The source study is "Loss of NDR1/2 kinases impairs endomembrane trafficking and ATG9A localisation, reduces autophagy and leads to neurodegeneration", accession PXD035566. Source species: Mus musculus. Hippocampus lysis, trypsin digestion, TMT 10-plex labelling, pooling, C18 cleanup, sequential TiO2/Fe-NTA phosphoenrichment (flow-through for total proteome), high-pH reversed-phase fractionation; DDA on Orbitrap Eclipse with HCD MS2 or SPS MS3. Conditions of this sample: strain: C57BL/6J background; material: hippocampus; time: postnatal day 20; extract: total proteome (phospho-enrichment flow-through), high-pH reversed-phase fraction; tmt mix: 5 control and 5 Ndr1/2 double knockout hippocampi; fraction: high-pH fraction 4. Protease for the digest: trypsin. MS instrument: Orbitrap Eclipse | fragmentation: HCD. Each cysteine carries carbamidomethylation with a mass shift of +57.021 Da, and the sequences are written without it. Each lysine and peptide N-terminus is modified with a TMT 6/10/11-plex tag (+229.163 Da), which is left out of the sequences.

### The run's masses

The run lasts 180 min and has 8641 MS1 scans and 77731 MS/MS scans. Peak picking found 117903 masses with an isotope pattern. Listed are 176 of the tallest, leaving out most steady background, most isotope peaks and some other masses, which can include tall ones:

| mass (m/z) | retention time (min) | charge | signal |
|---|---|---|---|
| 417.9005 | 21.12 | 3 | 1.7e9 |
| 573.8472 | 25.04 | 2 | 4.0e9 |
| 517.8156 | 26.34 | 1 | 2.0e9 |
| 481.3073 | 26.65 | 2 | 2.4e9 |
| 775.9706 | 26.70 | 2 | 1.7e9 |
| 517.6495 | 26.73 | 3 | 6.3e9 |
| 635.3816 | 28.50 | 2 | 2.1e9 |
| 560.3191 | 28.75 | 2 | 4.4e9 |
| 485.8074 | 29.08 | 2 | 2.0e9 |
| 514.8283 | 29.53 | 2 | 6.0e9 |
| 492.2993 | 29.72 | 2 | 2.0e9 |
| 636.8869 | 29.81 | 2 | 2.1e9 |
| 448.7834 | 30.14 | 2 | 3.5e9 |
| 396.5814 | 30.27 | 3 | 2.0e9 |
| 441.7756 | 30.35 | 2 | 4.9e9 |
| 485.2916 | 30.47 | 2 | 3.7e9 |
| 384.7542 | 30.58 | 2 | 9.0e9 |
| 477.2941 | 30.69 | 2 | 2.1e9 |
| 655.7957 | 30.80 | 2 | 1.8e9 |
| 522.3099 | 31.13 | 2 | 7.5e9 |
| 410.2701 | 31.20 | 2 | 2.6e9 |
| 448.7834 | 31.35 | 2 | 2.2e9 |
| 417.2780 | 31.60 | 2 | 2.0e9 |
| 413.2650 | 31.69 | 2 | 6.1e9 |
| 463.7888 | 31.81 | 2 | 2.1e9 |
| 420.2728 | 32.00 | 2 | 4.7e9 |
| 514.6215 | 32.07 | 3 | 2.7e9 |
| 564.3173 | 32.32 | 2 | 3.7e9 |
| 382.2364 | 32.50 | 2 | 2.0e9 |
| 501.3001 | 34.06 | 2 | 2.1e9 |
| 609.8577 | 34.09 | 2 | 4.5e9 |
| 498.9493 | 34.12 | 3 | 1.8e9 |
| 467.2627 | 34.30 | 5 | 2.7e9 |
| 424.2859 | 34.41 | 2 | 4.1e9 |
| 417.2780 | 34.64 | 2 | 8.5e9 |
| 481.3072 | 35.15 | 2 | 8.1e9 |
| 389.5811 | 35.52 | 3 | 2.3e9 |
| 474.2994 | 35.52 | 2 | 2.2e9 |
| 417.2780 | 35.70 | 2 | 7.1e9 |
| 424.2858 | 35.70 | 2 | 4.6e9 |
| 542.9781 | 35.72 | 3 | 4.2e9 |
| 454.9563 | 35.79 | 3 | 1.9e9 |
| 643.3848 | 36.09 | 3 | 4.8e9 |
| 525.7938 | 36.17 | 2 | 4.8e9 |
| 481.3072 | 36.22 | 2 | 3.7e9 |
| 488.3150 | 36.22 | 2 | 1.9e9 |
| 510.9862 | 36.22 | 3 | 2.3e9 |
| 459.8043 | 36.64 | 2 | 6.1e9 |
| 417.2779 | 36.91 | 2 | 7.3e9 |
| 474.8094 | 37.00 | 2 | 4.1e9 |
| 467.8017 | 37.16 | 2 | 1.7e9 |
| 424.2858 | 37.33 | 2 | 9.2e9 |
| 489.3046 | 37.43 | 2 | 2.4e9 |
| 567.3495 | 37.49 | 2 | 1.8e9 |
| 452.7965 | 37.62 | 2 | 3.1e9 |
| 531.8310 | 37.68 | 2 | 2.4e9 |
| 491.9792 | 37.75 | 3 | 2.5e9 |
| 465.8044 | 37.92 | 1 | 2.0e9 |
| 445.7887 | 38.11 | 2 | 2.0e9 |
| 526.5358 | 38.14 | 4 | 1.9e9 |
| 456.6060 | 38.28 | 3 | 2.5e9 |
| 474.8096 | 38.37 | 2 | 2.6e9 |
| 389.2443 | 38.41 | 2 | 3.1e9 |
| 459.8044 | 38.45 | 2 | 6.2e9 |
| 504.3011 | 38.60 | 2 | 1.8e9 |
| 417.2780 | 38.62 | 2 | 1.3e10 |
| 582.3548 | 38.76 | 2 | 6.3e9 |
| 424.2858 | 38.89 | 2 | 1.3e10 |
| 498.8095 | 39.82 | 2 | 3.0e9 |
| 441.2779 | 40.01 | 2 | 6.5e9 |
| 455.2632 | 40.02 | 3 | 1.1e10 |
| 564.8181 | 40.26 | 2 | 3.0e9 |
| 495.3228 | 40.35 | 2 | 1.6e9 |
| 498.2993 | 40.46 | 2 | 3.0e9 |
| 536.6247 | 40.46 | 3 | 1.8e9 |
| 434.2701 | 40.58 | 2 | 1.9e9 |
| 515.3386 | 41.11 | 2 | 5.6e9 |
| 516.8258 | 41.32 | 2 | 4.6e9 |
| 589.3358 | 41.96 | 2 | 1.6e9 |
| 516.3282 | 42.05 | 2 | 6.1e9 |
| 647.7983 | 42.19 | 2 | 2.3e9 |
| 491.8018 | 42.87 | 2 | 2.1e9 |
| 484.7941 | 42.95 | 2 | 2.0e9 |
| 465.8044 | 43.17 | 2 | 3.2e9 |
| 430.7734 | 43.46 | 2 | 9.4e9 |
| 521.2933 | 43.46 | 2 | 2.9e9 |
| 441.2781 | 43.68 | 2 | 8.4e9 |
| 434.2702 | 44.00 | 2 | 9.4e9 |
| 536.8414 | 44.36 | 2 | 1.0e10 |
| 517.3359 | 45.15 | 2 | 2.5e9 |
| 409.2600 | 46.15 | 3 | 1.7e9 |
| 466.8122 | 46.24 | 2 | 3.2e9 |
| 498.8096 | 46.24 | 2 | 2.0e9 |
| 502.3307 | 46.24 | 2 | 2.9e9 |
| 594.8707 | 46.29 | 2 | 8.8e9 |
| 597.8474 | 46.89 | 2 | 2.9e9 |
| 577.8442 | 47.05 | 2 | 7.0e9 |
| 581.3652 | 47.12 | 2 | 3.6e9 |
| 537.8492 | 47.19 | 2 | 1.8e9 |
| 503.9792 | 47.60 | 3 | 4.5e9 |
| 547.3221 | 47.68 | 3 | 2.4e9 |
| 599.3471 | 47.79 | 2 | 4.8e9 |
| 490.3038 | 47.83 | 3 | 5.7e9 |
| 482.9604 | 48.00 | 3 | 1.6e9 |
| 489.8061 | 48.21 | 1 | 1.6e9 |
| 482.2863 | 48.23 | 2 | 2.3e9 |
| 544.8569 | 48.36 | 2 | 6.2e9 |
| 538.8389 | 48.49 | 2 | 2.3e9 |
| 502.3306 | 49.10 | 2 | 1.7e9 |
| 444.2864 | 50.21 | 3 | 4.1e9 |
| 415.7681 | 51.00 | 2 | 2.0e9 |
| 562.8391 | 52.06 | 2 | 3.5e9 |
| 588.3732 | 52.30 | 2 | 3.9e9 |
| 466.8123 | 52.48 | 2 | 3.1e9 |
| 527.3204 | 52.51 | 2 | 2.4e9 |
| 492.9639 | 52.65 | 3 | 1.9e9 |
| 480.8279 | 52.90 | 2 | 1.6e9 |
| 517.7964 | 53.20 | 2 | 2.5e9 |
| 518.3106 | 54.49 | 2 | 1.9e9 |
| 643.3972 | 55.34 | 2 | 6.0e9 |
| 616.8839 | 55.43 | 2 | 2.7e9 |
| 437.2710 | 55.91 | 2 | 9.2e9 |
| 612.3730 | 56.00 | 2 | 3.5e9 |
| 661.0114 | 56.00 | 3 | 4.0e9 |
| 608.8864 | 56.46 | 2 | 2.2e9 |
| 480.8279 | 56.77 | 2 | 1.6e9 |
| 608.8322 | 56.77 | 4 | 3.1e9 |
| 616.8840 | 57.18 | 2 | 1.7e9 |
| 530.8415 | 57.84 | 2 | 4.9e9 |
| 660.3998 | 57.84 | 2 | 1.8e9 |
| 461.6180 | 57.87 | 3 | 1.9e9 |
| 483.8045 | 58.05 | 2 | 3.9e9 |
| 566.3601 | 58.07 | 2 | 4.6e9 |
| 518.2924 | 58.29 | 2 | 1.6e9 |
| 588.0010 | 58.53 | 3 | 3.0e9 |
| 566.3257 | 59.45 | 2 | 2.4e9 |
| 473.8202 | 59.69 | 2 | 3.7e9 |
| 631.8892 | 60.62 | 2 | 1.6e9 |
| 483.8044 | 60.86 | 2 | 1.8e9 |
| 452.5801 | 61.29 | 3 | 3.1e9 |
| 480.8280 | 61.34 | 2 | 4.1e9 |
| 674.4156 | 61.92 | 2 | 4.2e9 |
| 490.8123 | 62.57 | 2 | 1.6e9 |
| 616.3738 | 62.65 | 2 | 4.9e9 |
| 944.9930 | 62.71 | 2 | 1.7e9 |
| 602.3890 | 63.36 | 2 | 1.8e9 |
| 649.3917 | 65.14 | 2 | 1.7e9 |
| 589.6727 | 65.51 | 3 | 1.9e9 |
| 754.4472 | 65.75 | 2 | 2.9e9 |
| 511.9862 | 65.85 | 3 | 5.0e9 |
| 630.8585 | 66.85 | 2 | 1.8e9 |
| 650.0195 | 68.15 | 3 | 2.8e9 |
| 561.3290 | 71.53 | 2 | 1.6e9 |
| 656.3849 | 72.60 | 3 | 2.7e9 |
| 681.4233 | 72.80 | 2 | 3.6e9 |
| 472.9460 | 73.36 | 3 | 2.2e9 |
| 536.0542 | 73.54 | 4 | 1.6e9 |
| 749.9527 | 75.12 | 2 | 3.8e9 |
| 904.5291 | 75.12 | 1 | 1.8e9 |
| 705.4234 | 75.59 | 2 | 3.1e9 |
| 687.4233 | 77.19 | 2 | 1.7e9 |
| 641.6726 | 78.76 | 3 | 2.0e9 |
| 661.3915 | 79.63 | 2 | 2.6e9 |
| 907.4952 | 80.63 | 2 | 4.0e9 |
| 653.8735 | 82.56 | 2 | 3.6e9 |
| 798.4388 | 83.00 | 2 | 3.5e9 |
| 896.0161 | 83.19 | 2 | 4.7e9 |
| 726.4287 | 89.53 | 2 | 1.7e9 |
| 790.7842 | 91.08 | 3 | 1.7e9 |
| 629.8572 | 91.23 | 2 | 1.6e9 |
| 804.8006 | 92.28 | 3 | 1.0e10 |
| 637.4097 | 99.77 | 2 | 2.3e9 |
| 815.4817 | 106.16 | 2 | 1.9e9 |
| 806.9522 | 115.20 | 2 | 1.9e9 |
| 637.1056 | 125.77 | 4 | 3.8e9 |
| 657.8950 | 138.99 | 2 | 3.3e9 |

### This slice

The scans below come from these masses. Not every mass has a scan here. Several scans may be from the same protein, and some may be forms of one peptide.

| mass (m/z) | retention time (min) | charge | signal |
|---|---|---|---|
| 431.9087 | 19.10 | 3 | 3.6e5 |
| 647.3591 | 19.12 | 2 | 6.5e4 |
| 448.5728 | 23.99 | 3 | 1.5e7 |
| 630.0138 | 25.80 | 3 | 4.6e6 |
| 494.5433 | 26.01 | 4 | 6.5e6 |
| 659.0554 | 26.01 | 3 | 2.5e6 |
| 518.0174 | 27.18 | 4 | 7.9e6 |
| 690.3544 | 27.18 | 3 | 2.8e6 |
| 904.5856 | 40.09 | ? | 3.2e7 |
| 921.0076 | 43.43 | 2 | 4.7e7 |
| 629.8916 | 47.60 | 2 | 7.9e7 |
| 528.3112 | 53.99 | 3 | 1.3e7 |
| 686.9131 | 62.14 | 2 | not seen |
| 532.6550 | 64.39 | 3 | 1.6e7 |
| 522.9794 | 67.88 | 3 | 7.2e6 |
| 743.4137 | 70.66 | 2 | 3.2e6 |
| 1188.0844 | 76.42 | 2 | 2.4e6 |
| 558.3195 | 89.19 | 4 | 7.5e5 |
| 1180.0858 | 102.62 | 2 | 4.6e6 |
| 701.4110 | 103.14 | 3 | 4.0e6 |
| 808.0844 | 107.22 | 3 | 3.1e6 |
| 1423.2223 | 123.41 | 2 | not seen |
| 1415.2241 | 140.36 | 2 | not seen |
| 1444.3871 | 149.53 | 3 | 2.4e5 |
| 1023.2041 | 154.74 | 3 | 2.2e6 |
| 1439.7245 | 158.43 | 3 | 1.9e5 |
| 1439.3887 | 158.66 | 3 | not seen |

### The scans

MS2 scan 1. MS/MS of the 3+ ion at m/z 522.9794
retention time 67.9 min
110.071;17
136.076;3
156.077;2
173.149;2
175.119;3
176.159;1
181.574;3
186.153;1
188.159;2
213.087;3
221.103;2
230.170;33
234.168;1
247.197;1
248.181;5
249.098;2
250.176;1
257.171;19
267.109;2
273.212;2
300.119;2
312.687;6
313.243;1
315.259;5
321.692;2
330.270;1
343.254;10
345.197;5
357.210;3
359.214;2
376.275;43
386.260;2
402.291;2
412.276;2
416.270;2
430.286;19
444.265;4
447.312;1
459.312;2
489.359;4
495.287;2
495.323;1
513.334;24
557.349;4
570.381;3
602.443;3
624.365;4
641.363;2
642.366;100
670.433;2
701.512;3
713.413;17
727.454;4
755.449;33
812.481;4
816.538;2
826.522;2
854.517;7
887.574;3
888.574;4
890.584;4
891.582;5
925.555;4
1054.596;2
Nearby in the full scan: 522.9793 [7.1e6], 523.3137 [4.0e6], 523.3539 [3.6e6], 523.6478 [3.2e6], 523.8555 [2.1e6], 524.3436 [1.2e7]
Peak annotations: 376.28 [y1 +K], 513.33 [y2 +H], 257.17 [y2^2], 321.69 [y3^2 +E], 713.41 [y4 +A], 357.21 [y4^2], 812.48 [y5 +V], 343.25 [b1 +L], 430.29 [b2 +S], 642.37 [b4 +PD], 755.45 [b5 +I], 854.52 [b6 +V], 925.56 [b7 +A], 1054.60 [b8 +E], 495.32 [y2-18], 624.37 [y3-18], 312.69 [y3-18^2], 412.28 [b2-18], 315.26 [a1], 402.29 [a2], 727.45 [a5], 826.52 [a6], 213.09 [int. PD], 249.10 [int. EH-18], 267.11 [int. EH], 300.12 [int. SPD], 110.07 [imm H], 230.17 [whole tag]
Proposed sequence: LSPDIVAEHK (confident, 99%)

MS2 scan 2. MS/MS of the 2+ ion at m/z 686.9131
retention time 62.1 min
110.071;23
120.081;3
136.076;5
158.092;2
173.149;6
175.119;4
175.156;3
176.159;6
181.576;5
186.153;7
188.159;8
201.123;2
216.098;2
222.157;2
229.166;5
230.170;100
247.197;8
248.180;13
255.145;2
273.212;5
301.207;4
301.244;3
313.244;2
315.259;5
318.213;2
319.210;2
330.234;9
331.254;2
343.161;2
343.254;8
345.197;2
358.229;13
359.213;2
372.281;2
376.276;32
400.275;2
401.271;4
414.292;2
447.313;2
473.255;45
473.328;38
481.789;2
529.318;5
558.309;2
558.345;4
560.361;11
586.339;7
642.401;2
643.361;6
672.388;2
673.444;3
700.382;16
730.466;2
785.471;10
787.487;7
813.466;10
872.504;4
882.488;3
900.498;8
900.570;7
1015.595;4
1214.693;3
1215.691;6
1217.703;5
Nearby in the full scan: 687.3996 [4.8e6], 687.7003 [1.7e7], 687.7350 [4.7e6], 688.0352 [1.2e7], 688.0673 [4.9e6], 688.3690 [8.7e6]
Peak annotations: 376.28 [y1 +K], 473.33 [y2 +P], 560.36 [y3 +S], 673.44 [y4 +L], 730.47 [y5 +G], 787.49 [y6 +G], 900.57 [y7 +I], 1015.60 [y8 +D], 358.23 [b1 +Q], 473.26 [b2 +D], 586.34 [b3 +I], 643.36 [b4 +G], 700.38 [b5 +G], 813.47 [b6 +L], 900.50 [b7 +S], 882.49 [b7-18], 330.23 [a1], 558.35 [a3], 672.39 [a5], 785.47 [a6], 872.50 [a7], 201.12 [int. LS], 343.16 [int. DIGG], 230.17 [whole tag]
Proposed sequence: QDIGGLSPK (confident, 99%)

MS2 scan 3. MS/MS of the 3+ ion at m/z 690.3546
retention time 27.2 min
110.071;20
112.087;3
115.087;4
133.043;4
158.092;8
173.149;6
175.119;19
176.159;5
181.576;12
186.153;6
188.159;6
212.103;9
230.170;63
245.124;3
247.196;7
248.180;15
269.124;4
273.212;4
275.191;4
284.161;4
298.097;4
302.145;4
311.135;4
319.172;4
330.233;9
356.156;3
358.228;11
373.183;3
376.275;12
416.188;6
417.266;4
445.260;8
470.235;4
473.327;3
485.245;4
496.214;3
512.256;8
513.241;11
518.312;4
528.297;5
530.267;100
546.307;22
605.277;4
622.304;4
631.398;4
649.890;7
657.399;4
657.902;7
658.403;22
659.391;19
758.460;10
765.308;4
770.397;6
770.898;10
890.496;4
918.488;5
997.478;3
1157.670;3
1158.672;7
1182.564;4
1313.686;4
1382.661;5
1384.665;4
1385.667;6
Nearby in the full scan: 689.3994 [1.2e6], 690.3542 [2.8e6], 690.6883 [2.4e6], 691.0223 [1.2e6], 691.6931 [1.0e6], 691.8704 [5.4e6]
Peak annotations: 175.12 [y1 +R], 319.17 [y3 +GS], 530.27 [y5 +PN], 358.23 [b1 +Q], 445.26 [b2 +S], 546.31 [b3 +T], 659.39 [b4 +I], 758.46 [b5 +V], 918.49 [b6 +C], 770.40 [b11^2], 158.09 [y1-17], 245.12 [y2-17], 302.15 [y3-17], 416.19 [y4-17], 512.26 [y5-18], 513.24 [y5-17], 997.48 [y9-17], 528.30 [b3-18], 330.23 [a1], 417.27 [a2], 518.31 [a3], 631.40 [a4], 890.50 [a6], 212.10 [int. PN], 269.12 [int. PNG], 298.10 [int. CH], 356.16 [int. PNGS], 485.25 [int. NRVD], 110.07 [imm H], 112.09 [imm R-17], 133.04 [imm C(cam)], 230.17 [whole tag], 770.90 [b11^2+i]
Proposed sequence: QSTIVCHNRVDPNGSR (confident, 99%)

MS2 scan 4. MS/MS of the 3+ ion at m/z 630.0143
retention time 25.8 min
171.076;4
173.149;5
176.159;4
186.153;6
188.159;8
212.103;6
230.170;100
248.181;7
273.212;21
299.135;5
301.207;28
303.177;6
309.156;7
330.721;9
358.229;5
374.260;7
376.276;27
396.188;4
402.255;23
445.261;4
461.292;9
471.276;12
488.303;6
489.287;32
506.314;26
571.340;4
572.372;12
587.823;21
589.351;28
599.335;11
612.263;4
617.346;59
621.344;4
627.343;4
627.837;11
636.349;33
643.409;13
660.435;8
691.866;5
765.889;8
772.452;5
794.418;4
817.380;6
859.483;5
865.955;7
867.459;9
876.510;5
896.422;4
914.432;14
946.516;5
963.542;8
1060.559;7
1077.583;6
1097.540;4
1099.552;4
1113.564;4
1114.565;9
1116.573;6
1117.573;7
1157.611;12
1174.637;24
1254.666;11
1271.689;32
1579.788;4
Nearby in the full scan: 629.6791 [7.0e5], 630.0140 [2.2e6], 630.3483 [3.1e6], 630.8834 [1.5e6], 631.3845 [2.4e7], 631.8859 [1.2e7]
Peak annotations: 376.28 [y1 +K], 660.44 [y4 +AGR], 330.72 [y4^2], 876.51 [y6 +SE], 963.54 [y7 +S], 1077.58 [y8 +N], 1174.64 [y9 +P], 587.82 [y9^2], 1271.69 [y10 +P], 636.35 [y10^2], 794.42 [y13^2 +TSQ], 301.21 [b1 +A], 402.26 [b2 +T], 489.29 [b3 +S], 617.35 [b4 +Q], 1099.55 [b9], 572.37 [y3-17], 643.41 [y4-17], 772.45 [y5-17], 859.48 [y6-17], 946.52 [y7-17], 1060.56 [y8-17], 1157.61 [y9-17], 1254.67 [y10-17], 627.34 [y10-18^2], 627.84 [y10-17^2], 691.87 [y11-17^2], 471.28 [b3-18], 599.34 [b4-18], 273.21 [a1], 374.26 [a2], 461.29 [a3], 589.35 [a4], 212.10 [int. PN], 299.14 [int. PNS], 309.16 [int. PPN], 396.19 [int. PPNS], 612.26 [int. PPNSSE], 230.17 [whole tag]
Proposed sequence: ATSQPPNSSEAGRK (confident, 99%)

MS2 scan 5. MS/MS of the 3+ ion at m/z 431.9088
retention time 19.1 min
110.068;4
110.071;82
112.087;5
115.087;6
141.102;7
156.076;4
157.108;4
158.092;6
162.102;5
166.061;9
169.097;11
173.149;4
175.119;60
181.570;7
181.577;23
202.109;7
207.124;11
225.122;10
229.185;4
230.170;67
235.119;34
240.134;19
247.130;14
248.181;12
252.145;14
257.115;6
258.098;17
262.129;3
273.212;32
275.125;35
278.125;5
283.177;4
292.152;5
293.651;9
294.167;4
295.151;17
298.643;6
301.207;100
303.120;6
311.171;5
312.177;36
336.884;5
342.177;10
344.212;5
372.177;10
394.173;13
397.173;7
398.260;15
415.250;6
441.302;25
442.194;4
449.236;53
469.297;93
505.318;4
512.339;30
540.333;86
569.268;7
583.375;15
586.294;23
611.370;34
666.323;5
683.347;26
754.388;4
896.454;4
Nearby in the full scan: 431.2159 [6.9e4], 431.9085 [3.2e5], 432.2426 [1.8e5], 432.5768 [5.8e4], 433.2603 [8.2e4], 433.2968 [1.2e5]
Peak annotations: 175.12 [y1 +R], 312.18 [y2 +H], 449.24 [y3 +H], 225.12 [y3^2], 586.29 [y4 +H], 293.65 [y4^2], 683.35 [y5 +P], 342.18 [y5^2], 754.39 [y6 +A], 896.45 [y8 +AA], 301.21 [b1 +A], 398.26 [b2 +P], 469.30 [b3 +A], 540.33 [b4 +A], 611.37 [b5 +A], 157.11 [y1-18], 158.09 [y1-17], 294.17 [y2-18], 295.15 [y2-17], 569.27 [y4-17], 666.32 [y5-17], 273.21 [a1], 441.30 [a3], 512.34 [a4], 583.38 [a5], 141.10 [int. PA-28], 169.10 [int. PA], 207.12 [int. PH-28], 235.12 [int. PH], 240.13 [int. PAA], 247.13 [int. HH-28], 275.13 [int. HH], 311.17 [int. PAAA], 372.18 [int. PHH], 110.07 [imm H], 112.09 [imm R-17], 230.17 [whole tag]
Proposed sequence: APAAAPHHHR (confident, 99%)

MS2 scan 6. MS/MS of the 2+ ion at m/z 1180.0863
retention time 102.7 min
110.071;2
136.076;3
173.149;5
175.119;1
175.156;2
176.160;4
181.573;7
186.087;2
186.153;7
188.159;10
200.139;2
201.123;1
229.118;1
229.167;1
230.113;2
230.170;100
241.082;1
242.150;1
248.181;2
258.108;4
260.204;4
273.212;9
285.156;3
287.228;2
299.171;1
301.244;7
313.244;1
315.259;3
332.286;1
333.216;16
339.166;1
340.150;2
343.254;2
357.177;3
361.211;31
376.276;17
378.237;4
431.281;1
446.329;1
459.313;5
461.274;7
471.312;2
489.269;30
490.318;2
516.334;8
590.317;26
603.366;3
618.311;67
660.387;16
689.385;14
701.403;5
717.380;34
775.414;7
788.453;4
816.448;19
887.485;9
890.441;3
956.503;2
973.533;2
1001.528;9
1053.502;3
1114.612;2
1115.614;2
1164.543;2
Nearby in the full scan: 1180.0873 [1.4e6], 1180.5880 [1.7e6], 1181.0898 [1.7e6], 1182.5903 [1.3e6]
Peak annotations: 376.28 [y1 +K], 361.21 [b1 +M], 489.27 [b2 +Q], 618.31 [b3 +E], 717.38 [b4 +V], 816.45 [b5 +V], 887.49 [b6 +A], 1001.53 [b7 +N], 1114.61 [b8 +L], 459.31 [y2-64], 516.33 [y3-64], 603.37 [y4-64], 660.39 [y5-64], 775.41 [y6-64], 890.44 [y7-64], 1053.50 [y8-64], 333.22 [a1], 461.27 [a2], 590.32 [a3], 689.39 [a4], 788.45 [a5], 973.53 [a7], 186.09 [int. AN], 201.12 [int. EV-28], 229.12 [int. EV], 230.11 [int. QE-28], 242.15 [int. LQ], 258.11 [int. QE], 285.16 [int. VAN], 299.17 [int. ANL], 339.17 [int. QEV-18], 357.18 [int. QEV], 136.08 [imm Y], 230.17 [whole tag], 1115.61 [b8+i]
Proposed sequence: MQEVVANLQYDDGSGM[Oxidation]K (confident, 99%)

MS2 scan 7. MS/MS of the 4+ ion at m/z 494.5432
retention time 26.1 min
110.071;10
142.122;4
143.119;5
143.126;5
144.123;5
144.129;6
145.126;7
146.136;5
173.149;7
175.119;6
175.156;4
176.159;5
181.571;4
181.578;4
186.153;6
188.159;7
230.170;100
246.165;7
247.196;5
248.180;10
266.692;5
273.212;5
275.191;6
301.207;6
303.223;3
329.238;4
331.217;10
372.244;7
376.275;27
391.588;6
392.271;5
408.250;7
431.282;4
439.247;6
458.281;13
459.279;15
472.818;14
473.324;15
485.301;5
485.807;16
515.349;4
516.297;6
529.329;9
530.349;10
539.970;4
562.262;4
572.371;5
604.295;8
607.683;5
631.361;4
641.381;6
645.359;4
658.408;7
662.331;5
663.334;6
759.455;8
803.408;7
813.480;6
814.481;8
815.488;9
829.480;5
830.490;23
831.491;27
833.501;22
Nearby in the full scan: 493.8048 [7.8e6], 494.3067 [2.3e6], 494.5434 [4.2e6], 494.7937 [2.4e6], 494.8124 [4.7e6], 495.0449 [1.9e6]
Peak annotations: 376.28 [y1 +K], 266.69 [y2^2 +R], 815.49 [y5 +PAD], 408.25 [y5^2], 391.59 [y6^3 +K], 301.21 [b1 +A], 372.24 [b2 +A], 459.28 [b3 +S], 803.41 [b6 +QTD], 515.35 [y2-17], 273.21 [a1], 431.28 [a3], 230.17 [whole tag]
Proposed sequence: AASQTDKPADRK (confident, 99%)

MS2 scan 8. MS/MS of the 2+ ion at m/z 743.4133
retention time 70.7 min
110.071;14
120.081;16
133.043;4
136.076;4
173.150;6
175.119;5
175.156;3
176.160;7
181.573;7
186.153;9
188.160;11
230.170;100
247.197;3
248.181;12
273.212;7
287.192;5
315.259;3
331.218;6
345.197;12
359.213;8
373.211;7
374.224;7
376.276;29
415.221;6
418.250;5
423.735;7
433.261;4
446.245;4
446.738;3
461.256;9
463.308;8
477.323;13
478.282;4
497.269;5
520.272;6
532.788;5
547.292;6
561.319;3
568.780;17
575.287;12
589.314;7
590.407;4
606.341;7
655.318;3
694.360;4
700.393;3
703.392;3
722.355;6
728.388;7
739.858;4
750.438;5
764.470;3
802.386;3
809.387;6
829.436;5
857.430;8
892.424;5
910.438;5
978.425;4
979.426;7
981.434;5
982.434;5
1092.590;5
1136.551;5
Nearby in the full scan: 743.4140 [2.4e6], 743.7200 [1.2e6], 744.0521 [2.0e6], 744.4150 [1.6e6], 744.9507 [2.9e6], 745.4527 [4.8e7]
Peak annotations: 376.28 [y1 +K], 463.31 [y2 +S], 764.47 [y5 +STI], 345.20 [b1 +D], 446.25 [b2 +T], 575.29 [b3 +E], 722.36 [b4 +F], 809.39 [b5 +S], 910.44 [b6 +T], 374.22 [y5-17^2], 892.42 [b6-18], 418.25 [a2], 547.29 [a3], 694.36 [a4], 120.08 [imm F], 230.17 [whole tag]
Proposed sequence: DTEFSTISK (confident, 99%)

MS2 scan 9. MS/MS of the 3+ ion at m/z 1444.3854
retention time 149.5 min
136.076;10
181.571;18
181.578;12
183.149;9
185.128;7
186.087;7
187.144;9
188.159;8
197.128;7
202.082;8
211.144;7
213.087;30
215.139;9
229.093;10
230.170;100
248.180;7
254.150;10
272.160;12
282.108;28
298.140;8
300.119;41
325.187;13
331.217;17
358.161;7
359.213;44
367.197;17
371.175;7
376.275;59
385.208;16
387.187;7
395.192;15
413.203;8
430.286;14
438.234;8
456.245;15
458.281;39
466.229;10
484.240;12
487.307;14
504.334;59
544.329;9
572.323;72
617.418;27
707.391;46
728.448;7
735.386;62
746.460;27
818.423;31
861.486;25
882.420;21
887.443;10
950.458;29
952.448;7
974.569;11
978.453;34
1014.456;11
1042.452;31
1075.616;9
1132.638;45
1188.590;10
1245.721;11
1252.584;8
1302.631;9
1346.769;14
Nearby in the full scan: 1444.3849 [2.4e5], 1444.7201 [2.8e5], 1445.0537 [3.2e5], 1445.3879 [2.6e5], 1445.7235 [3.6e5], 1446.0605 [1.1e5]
Peak annotations: 376.28 [y1 +K], 504.33 [y2 +Q], 617.42 [y3 +I], 746.46 [y4 +E], 861.49 [y5 +D], 974.57 [y6 +I], 1075.62 [y7 +T], 1132.64 [y8 +G], 1245.72 [y9 +I], 1346.77 [y10 +T], 359.21 [b1 +E], 458.28 [b2 +V], 572.32 [b3 +N], 735.39 [b4 +Y], 882.42 [b5 +M[Oxidation]], 1042.45 [b6 +C], 1252.58 [b8 +PL], 487.31 [y2-17], 728.45 [y4-18], 818.42 [b5-64], 978.45 [b6-64], 1188.59 [b8-64], 1302.63 [b9-64], 331.22 [a1], 430.29 [a2], 544.33 [a3], 707.39 [a4], 1014.46 [a6], 183.15 [int. PL-28], 185.13 [int. LA], 186.09 [int. AN], 187.14 [int. TL-28], 197.13 [int. TL-18], 202.08 [int. NS], 211.14 [int. PL], 213.09 [int. PD], 215.14 [int. TL], 229.09 [int. NN], 254.15 [int. SLA-18], 272.16 [int. SLA], 282.11 [int. PDS-18], 300.12 [int. PDS], 325.19 [int. PLN], 358.16 [int. IDE], 371.18 [int. CPL], 387.19 [int. DSLA], 413.20 [int. PDSL], 484.24 [int. PDSLA], 136.08 [imm Y], 230.17 [whole tag]
Proposed sequence: EVNYM[Oxidation]CPLNSDGYPDSLALANNSTLTIGTIDEIQK (confident, 99%)

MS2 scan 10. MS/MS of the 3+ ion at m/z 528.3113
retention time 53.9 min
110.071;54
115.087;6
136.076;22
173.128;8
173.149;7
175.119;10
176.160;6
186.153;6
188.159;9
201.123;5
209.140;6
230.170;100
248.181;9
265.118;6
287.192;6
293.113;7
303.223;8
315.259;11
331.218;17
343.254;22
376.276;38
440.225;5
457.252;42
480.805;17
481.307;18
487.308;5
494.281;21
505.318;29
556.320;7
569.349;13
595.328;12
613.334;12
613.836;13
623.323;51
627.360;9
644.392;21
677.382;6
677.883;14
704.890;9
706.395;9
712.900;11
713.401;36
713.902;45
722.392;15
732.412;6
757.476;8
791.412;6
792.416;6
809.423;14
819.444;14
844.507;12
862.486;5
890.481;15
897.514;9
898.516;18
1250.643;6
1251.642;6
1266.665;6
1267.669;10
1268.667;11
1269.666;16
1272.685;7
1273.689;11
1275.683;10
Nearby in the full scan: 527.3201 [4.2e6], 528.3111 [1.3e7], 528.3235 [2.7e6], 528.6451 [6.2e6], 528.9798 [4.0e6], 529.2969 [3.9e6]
Peak annotations: 376.28 [y1 +K], 505.32 [y2 +E], 480.81 [y6^2], 331.22 [b1 +T], 494.28 [b2 +Y], 623.32 [b3 +E], 722.39 [b4 +V], 809.42 [b5 +S], 487.31 [y2-18], 644.39 [y3-17], 757.48 [y4-17], 844.51 [y5-17], 791.41 [b5-18], 303.22 [a1], 595.33 [a3], 136.08 [imm Y], 230.17 [whole tag], 481.31 [y6^2+i], 792.42 [b5-18+i]
Proposed sequence: TYEVSLREK (confident, 99%)

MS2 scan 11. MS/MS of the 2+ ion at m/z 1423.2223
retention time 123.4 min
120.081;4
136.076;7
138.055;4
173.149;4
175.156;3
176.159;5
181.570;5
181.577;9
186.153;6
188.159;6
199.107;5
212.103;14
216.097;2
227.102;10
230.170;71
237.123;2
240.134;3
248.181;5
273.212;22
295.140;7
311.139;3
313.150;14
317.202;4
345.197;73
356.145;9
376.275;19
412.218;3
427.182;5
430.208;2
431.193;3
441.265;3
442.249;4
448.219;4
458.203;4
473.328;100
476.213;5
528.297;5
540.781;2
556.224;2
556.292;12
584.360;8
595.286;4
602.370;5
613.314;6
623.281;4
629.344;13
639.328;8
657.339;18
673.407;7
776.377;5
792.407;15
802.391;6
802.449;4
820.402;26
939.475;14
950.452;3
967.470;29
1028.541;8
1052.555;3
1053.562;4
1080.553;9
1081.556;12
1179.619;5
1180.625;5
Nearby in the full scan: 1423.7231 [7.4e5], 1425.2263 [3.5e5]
Peak annotations: 376.28 [y1 +K], 473.33 [y2 +P], 602.37 [y3 +E], 673.41 [y4 +A], 802.45 [y5 +E], 1028.54 [y7 +PE], 345.20 [b1 +D], 442.25 [b2 +P], 556.29 [b3 +N], 657.34 [b4 +T], 820.40 [b5 +Y], 967.47 [b6 +F], 1080.55 [b7 +I], 1179.62 [b8 +V], 584.36 [y3-18], 639.33 [b4-18], 802.39 [b5-18], 950.45 [b6-17], 317.20 [a1], 528.30 [a3], 629.34 [a4], 792.41 [a5], 939.48 [a6], 1052.56 [a7], 199.11 [int. PE-28], 212.10 [int. PN], 216.10 [int. NT], 227.10 [int. PE], 295.14 [int. PNT-18], 311.14 [int. YF], 313.15 [int. PNT], 356.15 [int. PEE], 427.18 [int. PEEA], 476.21 [int. PNTY], 556.22 [int. PEEAE], 623.28 [int. PNTYF], 120.08 [imm F], 136.08 [imm Y], 230.17 [whole tag], 1180.63 [b8+i]
Proposed sequence: DPNTYFIVGTAM[Oxidation]VYPEEAEPK (confident, 99%)

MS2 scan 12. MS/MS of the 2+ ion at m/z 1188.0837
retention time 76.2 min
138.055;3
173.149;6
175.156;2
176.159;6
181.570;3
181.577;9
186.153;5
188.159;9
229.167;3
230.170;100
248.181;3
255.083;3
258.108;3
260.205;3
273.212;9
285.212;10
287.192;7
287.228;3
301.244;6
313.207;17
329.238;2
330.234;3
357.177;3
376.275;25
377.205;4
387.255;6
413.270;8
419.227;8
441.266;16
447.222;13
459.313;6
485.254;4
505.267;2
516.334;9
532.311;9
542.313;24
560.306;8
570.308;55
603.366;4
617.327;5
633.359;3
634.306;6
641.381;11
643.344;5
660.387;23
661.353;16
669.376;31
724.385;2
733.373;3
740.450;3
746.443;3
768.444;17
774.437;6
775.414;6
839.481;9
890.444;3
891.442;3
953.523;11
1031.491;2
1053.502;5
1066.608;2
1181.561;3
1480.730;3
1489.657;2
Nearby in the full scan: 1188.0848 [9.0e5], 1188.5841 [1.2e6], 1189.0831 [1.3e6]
Relative to scan 6, the neutral mass is about 15.99 Da heavier. Shared peaks include scan 6's y1. Shifted by that mass: scan 6's b1 to 377.21, b2 to 505.27, b3 to 634.31, b4 to 733.37.
Peak annotations: 376.28 [y1 +K], 724.39 [y5], 377.21 [b1 +M[Oxidation]], 505.27 [b2 +Q], 634.31 [b3 +E], 733.37 [b4 +V], 459.31 [y2-64], 516.33 [y3-64], 603.37 [y4-64], 660.39 [y5-64], 775.41 [y6-64], 890.44 [y7-64], 1053.50 [y8-64], 1181.56 [y9-64], 441.27 [b2-64], 570.31 [b3-64], 669.38 [b4-64], 768.44 [b5-64], 839.48 [b6-64], 953.52 [b7-64], 1066.61 [b8-64], 230.17 [whole tag]
Proposed sequence: M[Oxidation]QEVVANLQYDDGSGM[Oxidation]K (probable, 90%)

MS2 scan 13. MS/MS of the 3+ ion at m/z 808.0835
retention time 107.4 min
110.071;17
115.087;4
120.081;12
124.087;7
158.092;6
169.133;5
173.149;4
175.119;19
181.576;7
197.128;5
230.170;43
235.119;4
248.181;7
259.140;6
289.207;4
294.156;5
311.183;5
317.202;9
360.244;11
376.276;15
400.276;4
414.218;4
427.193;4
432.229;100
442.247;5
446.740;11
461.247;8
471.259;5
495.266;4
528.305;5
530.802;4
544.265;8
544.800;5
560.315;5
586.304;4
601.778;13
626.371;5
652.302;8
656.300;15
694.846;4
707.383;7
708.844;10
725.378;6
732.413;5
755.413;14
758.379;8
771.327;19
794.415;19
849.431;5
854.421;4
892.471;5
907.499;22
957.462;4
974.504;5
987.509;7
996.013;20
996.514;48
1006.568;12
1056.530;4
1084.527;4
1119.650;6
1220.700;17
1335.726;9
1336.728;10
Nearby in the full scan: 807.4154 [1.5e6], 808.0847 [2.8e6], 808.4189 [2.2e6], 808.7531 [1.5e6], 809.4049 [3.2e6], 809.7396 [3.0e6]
Peak annotations: 175.12 [y1 +R], 461.25 [y4 +GQT], 560.32 [y5 +V], 707.38 [y6 +F], 794.42 [y7 +S], 907.50 [y8 +L], 1006.57 [y9 +V], 1119.65 [y10 +L], 1220.70 [y11 +T], 1335.73 [y12 +D], 996.01 [y18^2], 317.20 [b1 +S], 432.23 [b2 +D], 586.30 [b4 +PG], 544.27 [b8^2], 601.78 [b9^2 +D], 652.30 [b10^2 +T], 708.84 [b11^2 +L], 758.38 [b12^2 +V], 158.09 [y1-17], 259.14 [y2-17], 987.51 [y18-17^2], 414.22 [b2-18], 725.38 [b5-17], 854.42 [b6-17], 849.43 [b14-18^2], 289.21 [a1], 311.18 [int. PGR], 656.30 [int. PGRETD], 120.08 [imm F], 230.17 [whole tag], 1336.73 [y12+i]
Proposed sequence: SDPGRETDDTLVLSFVGQTR (confident, 99%)

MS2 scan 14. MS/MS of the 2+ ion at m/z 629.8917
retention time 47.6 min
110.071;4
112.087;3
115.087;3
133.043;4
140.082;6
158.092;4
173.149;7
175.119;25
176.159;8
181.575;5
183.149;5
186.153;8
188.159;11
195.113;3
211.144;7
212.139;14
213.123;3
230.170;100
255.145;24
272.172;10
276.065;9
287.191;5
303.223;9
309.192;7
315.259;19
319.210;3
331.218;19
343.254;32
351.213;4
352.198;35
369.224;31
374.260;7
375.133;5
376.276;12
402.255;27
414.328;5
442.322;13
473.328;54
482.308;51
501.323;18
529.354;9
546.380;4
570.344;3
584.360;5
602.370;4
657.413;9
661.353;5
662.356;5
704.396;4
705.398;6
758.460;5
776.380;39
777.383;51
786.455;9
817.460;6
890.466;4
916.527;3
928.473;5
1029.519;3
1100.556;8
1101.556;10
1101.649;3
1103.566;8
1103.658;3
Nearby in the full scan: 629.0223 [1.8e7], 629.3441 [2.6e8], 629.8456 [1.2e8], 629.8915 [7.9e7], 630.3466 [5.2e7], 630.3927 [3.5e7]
Peak annotations: 376.28 [y1 +K], 473.33 [y2 +P], 602.37 [y3 +E], 817.46 [y5 +SQ], 916.53 [y6 +V], 343.25 [b1 +L], 442.32 [b2 +V], 529.35 [b3 +S], 657.41 [b4 +Q], 786.46 [b5 +E], 584.36 [y3-18], 315.26 [a1], 414.33 [a2], 758.46 [a5], 230.17 [whole tag]
Proposed sequence: LVSQEPK (confident, 99%)
Apparently also in the isolation window: TAVCDIPPR, charge 2, m/z 629.34; its peaks: 175.12 [y1], 272.17 [y2], 369.22 [y3], 402.26 [b2], 482.31 [y4], 501.32 [b3], 661.35 [b4], 776.38 [b5]

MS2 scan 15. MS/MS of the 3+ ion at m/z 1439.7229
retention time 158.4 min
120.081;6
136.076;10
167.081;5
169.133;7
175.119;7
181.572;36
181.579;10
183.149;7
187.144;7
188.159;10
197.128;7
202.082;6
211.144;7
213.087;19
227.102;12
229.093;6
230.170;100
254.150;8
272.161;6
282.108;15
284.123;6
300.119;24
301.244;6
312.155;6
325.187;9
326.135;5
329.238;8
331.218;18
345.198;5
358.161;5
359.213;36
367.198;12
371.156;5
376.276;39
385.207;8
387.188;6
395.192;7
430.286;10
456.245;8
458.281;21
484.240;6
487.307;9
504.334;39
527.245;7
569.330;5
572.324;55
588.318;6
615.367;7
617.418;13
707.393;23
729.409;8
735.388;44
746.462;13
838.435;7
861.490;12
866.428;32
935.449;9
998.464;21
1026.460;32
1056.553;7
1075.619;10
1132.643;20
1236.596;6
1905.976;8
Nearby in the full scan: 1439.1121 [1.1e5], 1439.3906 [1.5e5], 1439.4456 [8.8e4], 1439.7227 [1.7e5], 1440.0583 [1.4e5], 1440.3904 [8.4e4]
Peak annotations: 376.28 [y1 +K], 504.33 [y2 +Q], 617.42 [y3 +I], 746.46 [y4 +E], 861.49 [y5 +D], 1075.62 [y7 +TI], 1132.64 [y8 +G], 359.21 [b1 +E], 458.28 [b2 +V], 572.32 [b3 +N], 735.39 [b4 +Y], 866.43 [b5 +M], 1026.46 [b6 +C], 1236.60 [b8 +PL], 487.31 [y2-17], 331.22 [a1], 430.29 [a2], 707.39 [a4], 838.44 [a5], 998.46 [a6], 183.15 [int. PL-28], 202.08 [int. NS], 211.14 [int. PL], 213.09 [int. PD], 229.09 [int. NN], 254.15 [int. SLA-18], 272.16 [int. SLA], 282.11 [int. PDS-18], 300.12 [int. PDS], 325.19 [int. PLN], 358.16 [int. IDE], 387.19 [int. DSLA], 484.24 [int. PDSLA], 527.25 [int. PLNSD], 136.08 [imm Y], 230.17 [whole tag]
Proposed sequence: EVNYMCPLNSDGYPDSLALANNSTLTIGTIDEIQK via the M+2 peak (probable, 85%)

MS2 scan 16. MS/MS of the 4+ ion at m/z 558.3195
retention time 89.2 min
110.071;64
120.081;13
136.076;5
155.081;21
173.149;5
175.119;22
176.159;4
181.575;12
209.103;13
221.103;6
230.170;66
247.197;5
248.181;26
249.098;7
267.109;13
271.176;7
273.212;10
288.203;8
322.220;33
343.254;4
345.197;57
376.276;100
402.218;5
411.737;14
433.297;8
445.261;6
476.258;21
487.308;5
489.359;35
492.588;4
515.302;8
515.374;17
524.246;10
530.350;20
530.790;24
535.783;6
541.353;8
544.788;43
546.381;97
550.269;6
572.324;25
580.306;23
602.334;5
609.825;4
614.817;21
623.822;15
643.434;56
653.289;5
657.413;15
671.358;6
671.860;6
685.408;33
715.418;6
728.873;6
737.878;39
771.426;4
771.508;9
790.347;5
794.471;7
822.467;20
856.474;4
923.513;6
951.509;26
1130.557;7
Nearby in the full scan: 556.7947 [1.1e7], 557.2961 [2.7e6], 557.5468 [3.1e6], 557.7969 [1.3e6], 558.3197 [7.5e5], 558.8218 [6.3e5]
Peak annotations: 376.28 [y1 +K], 489.36 [y2 +I], 546.38 [y3 +G], 643.43 [y4 +P], 322.22 [y4^2], 345.20 [b1 +N[Deamidated]], 402.22 [b2 +G], 515.30 [b3 +I], 572.32 [b4 +G], 685.41 [b5 +I], 822.47 [b6 +H], 411.74 [b6^2], 951.51 [b7 +E], 476.26 [b7^2], 544.79 [b8^2 +H], 580.31 [b9^2 +A], 623.82 [b10^2 +S], 737.88 [b12^2 +ID], 535.78 [b8-18^2], 614.82 [b10-18^2], 671.36 [b11-18^2], 728.87 [b12-18^2], 487.31 [a3], 657.41 [a5], 794.47 [a6], 923.51 [a7], 155.08 [int. PG], 209.10 [int. HA], 249.10 [int. HE-18], 267.11 [int. HE], 110.07 [imm H], 230.17 [whole tag], 671.86 [b11-18^2+i]
Proposed sequence: N[Deamidated]GIGIHEHASIDLPGIK (confident, 99%)

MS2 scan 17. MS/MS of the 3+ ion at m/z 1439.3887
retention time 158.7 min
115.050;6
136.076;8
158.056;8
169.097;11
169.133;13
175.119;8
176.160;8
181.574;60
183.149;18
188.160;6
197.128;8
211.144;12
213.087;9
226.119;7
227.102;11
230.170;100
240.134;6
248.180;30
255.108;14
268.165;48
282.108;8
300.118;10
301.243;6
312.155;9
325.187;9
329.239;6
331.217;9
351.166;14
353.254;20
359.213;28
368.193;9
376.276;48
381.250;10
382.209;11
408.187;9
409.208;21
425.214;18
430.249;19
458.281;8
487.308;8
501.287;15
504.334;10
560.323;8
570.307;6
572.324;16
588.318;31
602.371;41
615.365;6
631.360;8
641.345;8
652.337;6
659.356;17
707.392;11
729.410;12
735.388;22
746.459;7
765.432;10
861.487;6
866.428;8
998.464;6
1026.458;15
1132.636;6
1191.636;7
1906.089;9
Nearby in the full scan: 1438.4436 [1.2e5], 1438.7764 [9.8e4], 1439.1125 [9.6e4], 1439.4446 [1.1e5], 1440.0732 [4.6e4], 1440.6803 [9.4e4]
Peak annotations: 376.28 [y1 +K], 504.33 [y2 +Q], 746.46 [y4 +EI], 861.49 [y5 +D], 1132.64 [y8 +GTI], 359.21 [b1 +E], 458.28 [b2 +V], 572.32 [b3 +N], 735.39 [b4 +Y], 866.43 [b5 +M], 1026.46 [b6 +C], 487.31 [y2-17], 331.22 [a1], 707.39 [a4], 998.46 [a6], 282.11 [int. PDS-18], 300.12 [int. PDS], 325.19 [int. PLN], 136.08 [imm Y], 230.17 [whole tag]
Proposed sequence: EVNYMCPLNSDGYPDSLALANNSTLTIGTIDEIQK via the M+1 peak (probable, 85%)

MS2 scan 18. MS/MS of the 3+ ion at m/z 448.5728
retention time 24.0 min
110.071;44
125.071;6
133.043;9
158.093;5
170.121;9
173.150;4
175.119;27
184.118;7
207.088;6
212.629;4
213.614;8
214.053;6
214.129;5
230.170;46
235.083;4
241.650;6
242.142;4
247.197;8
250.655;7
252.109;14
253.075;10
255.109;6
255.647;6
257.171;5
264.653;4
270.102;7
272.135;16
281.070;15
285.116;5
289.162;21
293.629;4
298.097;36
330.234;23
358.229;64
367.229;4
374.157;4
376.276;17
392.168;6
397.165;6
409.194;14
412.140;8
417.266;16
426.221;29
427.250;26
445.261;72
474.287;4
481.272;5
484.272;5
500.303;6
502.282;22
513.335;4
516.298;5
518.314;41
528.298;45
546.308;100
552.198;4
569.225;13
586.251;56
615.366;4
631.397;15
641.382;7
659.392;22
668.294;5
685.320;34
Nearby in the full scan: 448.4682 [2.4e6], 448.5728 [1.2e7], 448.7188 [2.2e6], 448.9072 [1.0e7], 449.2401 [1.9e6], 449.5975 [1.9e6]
Compared with scan 3, the neutral mass is about 725.35 Da lighter. The peaks in common include that scan's b1, b2, b3, b4 and y1.
Peak annotations: 175.12 [y1 +R], 289.16 [y2 +N], 426.22 [y3 +H], 213.61 [y3^2], 586.25 [y4 +C], 293.63 [y4^2], 685.32 [y5 +V], 358.23 [b1 +Q], 445.26 [b2 +S], 546.31 [b3 +T], 659.39 [b4 +I], 158.09 [y1-17], 272.14 [y2-17], 409.19 [y3-17], 569.23 [y4-17], 285.12 [y4-17^2], 668.29 [y5-17], 427.25 [b2-18], 528.30 [b3-18], 641.38 [b4-18], 330.23 [a1], 417.27 [a2], 518.31 [a3], 631.40 [a4], 252.11 [int. HN], 270.10 [int. CH-28], 298.10 [int. CH], 397.17 [int. VCH], 412.14 [int. CHN], 110.07 [imm H], 133.04 [imm C(cam)], 230.17 [whole tag]
Proposed sequence: QSTIVCHNR (confident, 99%)

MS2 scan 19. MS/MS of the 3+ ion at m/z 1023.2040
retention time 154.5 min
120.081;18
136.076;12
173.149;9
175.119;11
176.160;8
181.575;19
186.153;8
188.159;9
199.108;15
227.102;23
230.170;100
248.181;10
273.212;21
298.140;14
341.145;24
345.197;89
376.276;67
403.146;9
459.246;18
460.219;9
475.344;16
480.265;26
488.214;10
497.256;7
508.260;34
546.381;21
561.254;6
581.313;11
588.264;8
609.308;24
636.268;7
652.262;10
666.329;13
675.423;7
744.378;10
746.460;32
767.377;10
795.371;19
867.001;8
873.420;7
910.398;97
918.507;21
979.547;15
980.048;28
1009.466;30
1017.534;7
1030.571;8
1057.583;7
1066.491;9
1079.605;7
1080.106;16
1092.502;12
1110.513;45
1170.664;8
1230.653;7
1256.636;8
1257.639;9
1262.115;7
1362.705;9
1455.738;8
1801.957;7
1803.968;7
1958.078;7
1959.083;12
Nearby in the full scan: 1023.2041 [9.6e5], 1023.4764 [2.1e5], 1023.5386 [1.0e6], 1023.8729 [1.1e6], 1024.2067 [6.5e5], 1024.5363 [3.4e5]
Peak annotations: 376.28 [y1 +K], 475.34 [y2 +V], 546.38 [y3 +A], 675.42 [y4 +E], 746.46 [y5 +A], 918.51 [y7 +GD], 1958.08 [y16], 979.55 [y16^2], 1079.61 [y18^2 +VT], 345.20 [b1 +D], 508.26 [b2 +Y], 609.31 [b3 +T], 666.33 [b4 +G], 795.37 [b5 +E], 910.40 [b6 +D], 1009.47 [b7 +V], 1110.51 [b8 +T], 1057.58 [y8-17], 1170.66 [y9-17], 1092.50 [b8-18], 480.27 [a2], 581.31 [a3], 767.38 [a5], 1017.53 [prec-17^3], 199.11 [int. TP], 227.10 [int. PE], 341.15 [int. PEN], 403.15 [int. TGED], 488.21 [int. PENF], 120.08 [imm F], 136.08 [imm Y], 230.17 [whole tag], 980.05 [y16^2+i], 1080.11 [y18^2+i], 1959.08 [y16+i]
Proposed sequence: DYTGEDVTPENFLAVLRGDAEAVK (confident, 99%)
Apparently also in the isolation window: M[Oxidation]CDPGM[Oxidation]TAFEPEALGNLVEGLDFHR, charge 3, m/z 1023.14; its peaks: 175.12 [y1], 459.25 [y3], 652.26 [b3], 744.38 [y6], 873.42 [y7], 1256.64 [y11]

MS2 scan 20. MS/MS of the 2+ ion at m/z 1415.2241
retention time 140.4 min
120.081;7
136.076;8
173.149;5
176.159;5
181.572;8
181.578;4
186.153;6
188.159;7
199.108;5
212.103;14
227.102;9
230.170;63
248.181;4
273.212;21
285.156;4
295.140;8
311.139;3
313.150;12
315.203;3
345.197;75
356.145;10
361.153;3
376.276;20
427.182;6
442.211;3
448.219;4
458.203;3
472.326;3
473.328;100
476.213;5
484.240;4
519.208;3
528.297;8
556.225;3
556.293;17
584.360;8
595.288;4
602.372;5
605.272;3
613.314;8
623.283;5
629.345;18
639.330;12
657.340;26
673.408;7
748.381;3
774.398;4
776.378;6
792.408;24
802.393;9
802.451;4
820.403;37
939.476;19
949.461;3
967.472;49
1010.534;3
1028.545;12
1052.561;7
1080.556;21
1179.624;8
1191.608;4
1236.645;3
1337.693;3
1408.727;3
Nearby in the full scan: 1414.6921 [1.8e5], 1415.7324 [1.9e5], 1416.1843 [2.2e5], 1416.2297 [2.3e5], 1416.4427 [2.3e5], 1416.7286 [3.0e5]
Against scan 11, this peptide measures about 16.00 Da lighter. Shared peaks include scan 11's b7, b8, y1, y2, y3, y4, y5 and y7.
Peak annotations: 376.28 [y1 +K], 473.33 [y2 +P], 602.37 [y3 +E], 673.41 [y4 +A], 802.45 [y5 +E], 1028.55 [y7 +PE], 1191.61 [y8 +Y], 345.20 [b1 +D], 556.29 [b3 +PN], 657.34 [b4 +T], 820.40 [b5 +Y], 967.47 [b6 +F], 1080.56 [b7 +I], 1179.62 [b8 +V], 1236.65 [b9 +G], 1337.69 [b10 +T], 1408.73 [b11 +A], 584.36 [y3-18], 1010.53 [y7-18], 639.33 [b4-18], 802.39 [b5-18], 949.46 [b6-18], 528.30 [a3], 629.35 [a4], 792.41 [a5], 939.48 [a6], 1052.56 [a7], 199.11 [int. PE-28], 212.10 [int. PN], 227.10 [int. PE], 295.14 [int. PNT-18], 311.14 [int. YF], 313.15 [int. PNT], 356.15 [int. PEE], 361.15 [int. GTAM], 427.18 [int. PEEA], 476.21 [int. PNTY], 519.21 [int. YPEE], 556.23 [int. PEEAE], 623.28 [int. PNTYF], 120.08 [imm F], 136.08 [imm Y], 230.17 [whole tag]
Proposed sequence: DPNTYFIVGTAMVYPEEAEPK (confident, 99%)

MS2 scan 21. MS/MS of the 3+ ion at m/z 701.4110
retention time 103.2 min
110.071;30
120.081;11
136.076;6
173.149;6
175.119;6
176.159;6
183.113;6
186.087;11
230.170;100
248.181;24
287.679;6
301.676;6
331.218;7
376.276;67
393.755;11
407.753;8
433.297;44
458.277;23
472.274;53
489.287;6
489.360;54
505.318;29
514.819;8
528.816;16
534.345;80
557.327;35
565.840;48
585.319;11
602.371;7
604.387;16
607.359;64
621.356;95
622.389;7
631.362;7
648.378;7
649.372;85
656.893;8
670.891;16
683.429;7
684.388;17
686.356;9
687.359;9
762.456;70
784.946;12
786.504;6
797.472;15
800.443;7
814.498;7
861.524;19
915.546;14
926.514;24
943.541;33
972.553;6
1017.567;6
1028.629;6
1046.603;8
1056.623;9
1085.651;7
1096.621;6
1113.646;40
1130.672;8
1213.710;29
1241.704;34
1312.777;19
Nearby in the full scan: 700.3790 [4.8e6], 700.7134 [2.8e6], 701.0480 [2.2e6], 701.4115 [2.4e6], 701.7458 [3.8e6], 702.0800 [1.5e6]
Peak annotations: 376.28 [y1 +K], 433.30 [y2 +G], 534.35 [y3 +T], 649.37 [y4 +D], 762.46 [y5 +L], 861.52 [y6 +V], 1046.60 [y8 +GQ], 301.68 [b3^2 +SRE], 814.50 [b5 +VL], 407.75 [b5^2], 943.54 [b6 +E], 472.27 [b6^2], 1056.62 [b7 +L], 528.82 [b7^2], 1113.65 [b8 +G], 557.33 [b8^2], 1241.70 [b9 +Q], 621.36 [b9^2], 670.89 [b10^2 +V], 784.95 [b12^2 +LD], 631.36 [y4-18], 972.55 [y7-17], 585.32 [b3-17], 684.39 [b4-17], 797.47 [b5-17], 926.51 [b6-17], 1096.62 [b8-17], 786.50 [a5], 915.55 [a6], 1028.63 [a7], 1085.65 [a8], 1213.71 [a9], 186.09 [int. GQ], 230.17 [whole tag]
Proposed sequence: SREVLELGQVLDTGK (confident, 99%)

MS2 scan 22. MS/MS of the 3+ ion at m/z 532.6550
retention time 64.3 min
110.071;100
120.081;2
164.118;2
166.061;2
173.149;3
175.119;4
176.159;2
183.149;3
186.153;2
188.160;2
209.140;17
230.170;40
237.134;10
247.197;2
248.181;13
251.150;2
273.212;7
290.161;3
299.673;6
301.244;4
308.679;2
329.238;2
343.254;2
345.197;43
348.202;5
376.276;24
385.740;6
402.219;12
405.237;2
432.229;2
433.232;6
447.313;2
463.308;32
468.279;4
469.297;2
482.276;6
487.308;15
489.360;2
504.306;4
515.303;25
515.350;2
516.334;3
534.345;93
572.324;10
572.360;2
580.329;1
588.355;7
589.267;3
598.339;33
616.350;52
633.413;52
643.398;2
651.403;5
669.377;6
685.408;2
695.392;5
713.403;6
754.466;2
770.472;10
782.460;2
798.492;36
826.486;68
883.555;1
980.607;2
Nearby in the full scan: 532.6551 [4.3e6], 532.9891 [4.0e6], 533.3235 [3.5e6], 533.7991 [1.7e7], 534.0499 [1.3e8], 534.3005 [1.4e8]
Peak annotations: 376.28 [y1 +K], 633.41 [y4 +LSG], 980.61 [y7 +VTF], 616.35 [b3 +ERT], 308.68 [b3^2], 482.28 [b6^2 +VTF], 598.34 [b3-18], 299.67 [b3-18^2], 588.36 [a3], 120.08 [imm F], 230.17 [whole tag]
Proposed sequence: ERTVTFLSGK (possible, 60%)

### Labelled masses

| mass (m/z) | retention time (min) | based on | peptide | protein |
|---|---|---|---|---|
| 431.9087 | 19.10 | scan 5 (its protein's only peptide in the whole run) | APAAAPHHHR | Grin2d (rests on one peptide) |
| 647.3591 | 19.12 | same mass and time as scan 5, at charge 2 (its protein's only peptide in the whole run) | APAAAPHHHR | Grin2d (rests on one peptide) |
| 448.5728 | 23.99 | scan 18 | QSTIVCHNR | Ddb1 |
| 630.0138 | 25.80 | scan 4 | ATSQPPNSSEAGRK | Evl |
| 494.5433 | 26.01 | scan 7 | AASQTDKPADRK | Evl |
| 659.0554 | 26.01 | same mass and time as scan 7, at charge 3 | AASQTDKPADRK | Evl |
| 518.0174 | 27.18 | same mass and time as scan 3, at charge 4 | QSTIVCHNRVDPNGSR | Ddb1 |
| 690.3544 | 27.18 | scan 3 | QSTIVCHNRVDPNGSR | Ddb1 |
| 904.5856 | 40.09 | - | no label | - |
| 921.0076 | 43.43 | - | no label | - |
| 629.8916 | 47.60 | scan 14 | LVSQEPK | Ddb1 (or a close relative) |
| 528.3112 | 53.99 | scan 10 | TYEVSLREK | Ddb1 |
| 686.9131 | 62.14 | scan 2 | QDIGGLSPK | Gabra3 |
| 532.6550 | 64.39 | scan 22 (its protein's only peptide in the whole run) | ERTVTFLSGK (uncertain) | Nr1d2, if the peptide is right (rests on one peptide) |
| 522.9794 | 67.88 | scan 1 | LSPDIVAEHK | Nqo1 |
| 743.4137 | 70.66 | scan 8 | DTEFSTISK | Gabra3 |
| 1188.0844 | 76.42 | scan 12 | M[Oxidation]QEVVANLQYDDGSGM[Oxidation]K | Ddb1 |
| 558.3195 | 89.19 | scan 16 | N[Deamidated]GIGIHEHASIDLPGIK | Ddb1 |
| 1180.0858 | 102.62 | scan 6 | MQEVVANLQYDDGSGM[Oxidation]K | Ddb1 |
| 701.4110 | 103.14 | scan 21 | SREVLELGQVLDTGK | Cnpy4 |
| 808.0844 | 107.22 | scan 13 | SDPGRETDDTLVLSFVGQTR | Ddb1 |
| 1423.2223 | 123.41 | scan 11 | DPNTYFIVGTAM[Oxidation]VYPEEAEPK | Ddb1 |
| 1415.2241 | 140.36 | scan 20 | DPNTYFIVGTAMVYPEEAEPK | Ddb1 |
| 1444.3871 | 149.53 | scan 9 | EVNYM[Oxidation]CPLNSDGYPDSLALANNSTLTIGTIDEIQK | Ddb1 |
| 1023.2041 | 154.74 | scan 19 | DYTGEDVTPENFLAVLRGDAEAVK | Lgmn |
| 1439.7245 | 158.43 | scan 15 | EVNYMCPLNSDGYPDSLALANNSTLTIGTIDEIQK via the M+2 peak | Ddb1 |
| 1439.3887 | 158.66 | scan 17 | EVNYMCPLNSDGYPDSLALANNSTLTIGTIDEIQK via the M+1 peak | Ddb1 |

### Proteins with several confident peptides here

- Scans 2 and 8: 2 peptides of Gamma-aminobutyric acid receptor subunit alpha-3 (Gabra3, P26049). These scans cover residues 43-51 and 409-417 of its 492 residues.
- Scans 3, 6, 9, 10, 11, 12, 13, 14, 15, 16, 17, 18 and 20: 9 peptides of DNA damage-binding protein 1 (Ddb1, Q3U1J4). These scans cover residues 192-200, 255-270, 392-408, 415-434, 478-484, 675-709, 824-844 and 1105-1121 of its 1140 residues. 1 of the peptides could also come from a close relative.
- Scans 4 and 7: 2 peptides of Ena/VASP-like protein (Evl, P70429). These scans cover residues 279-290 and 309-322 of its 414 residues.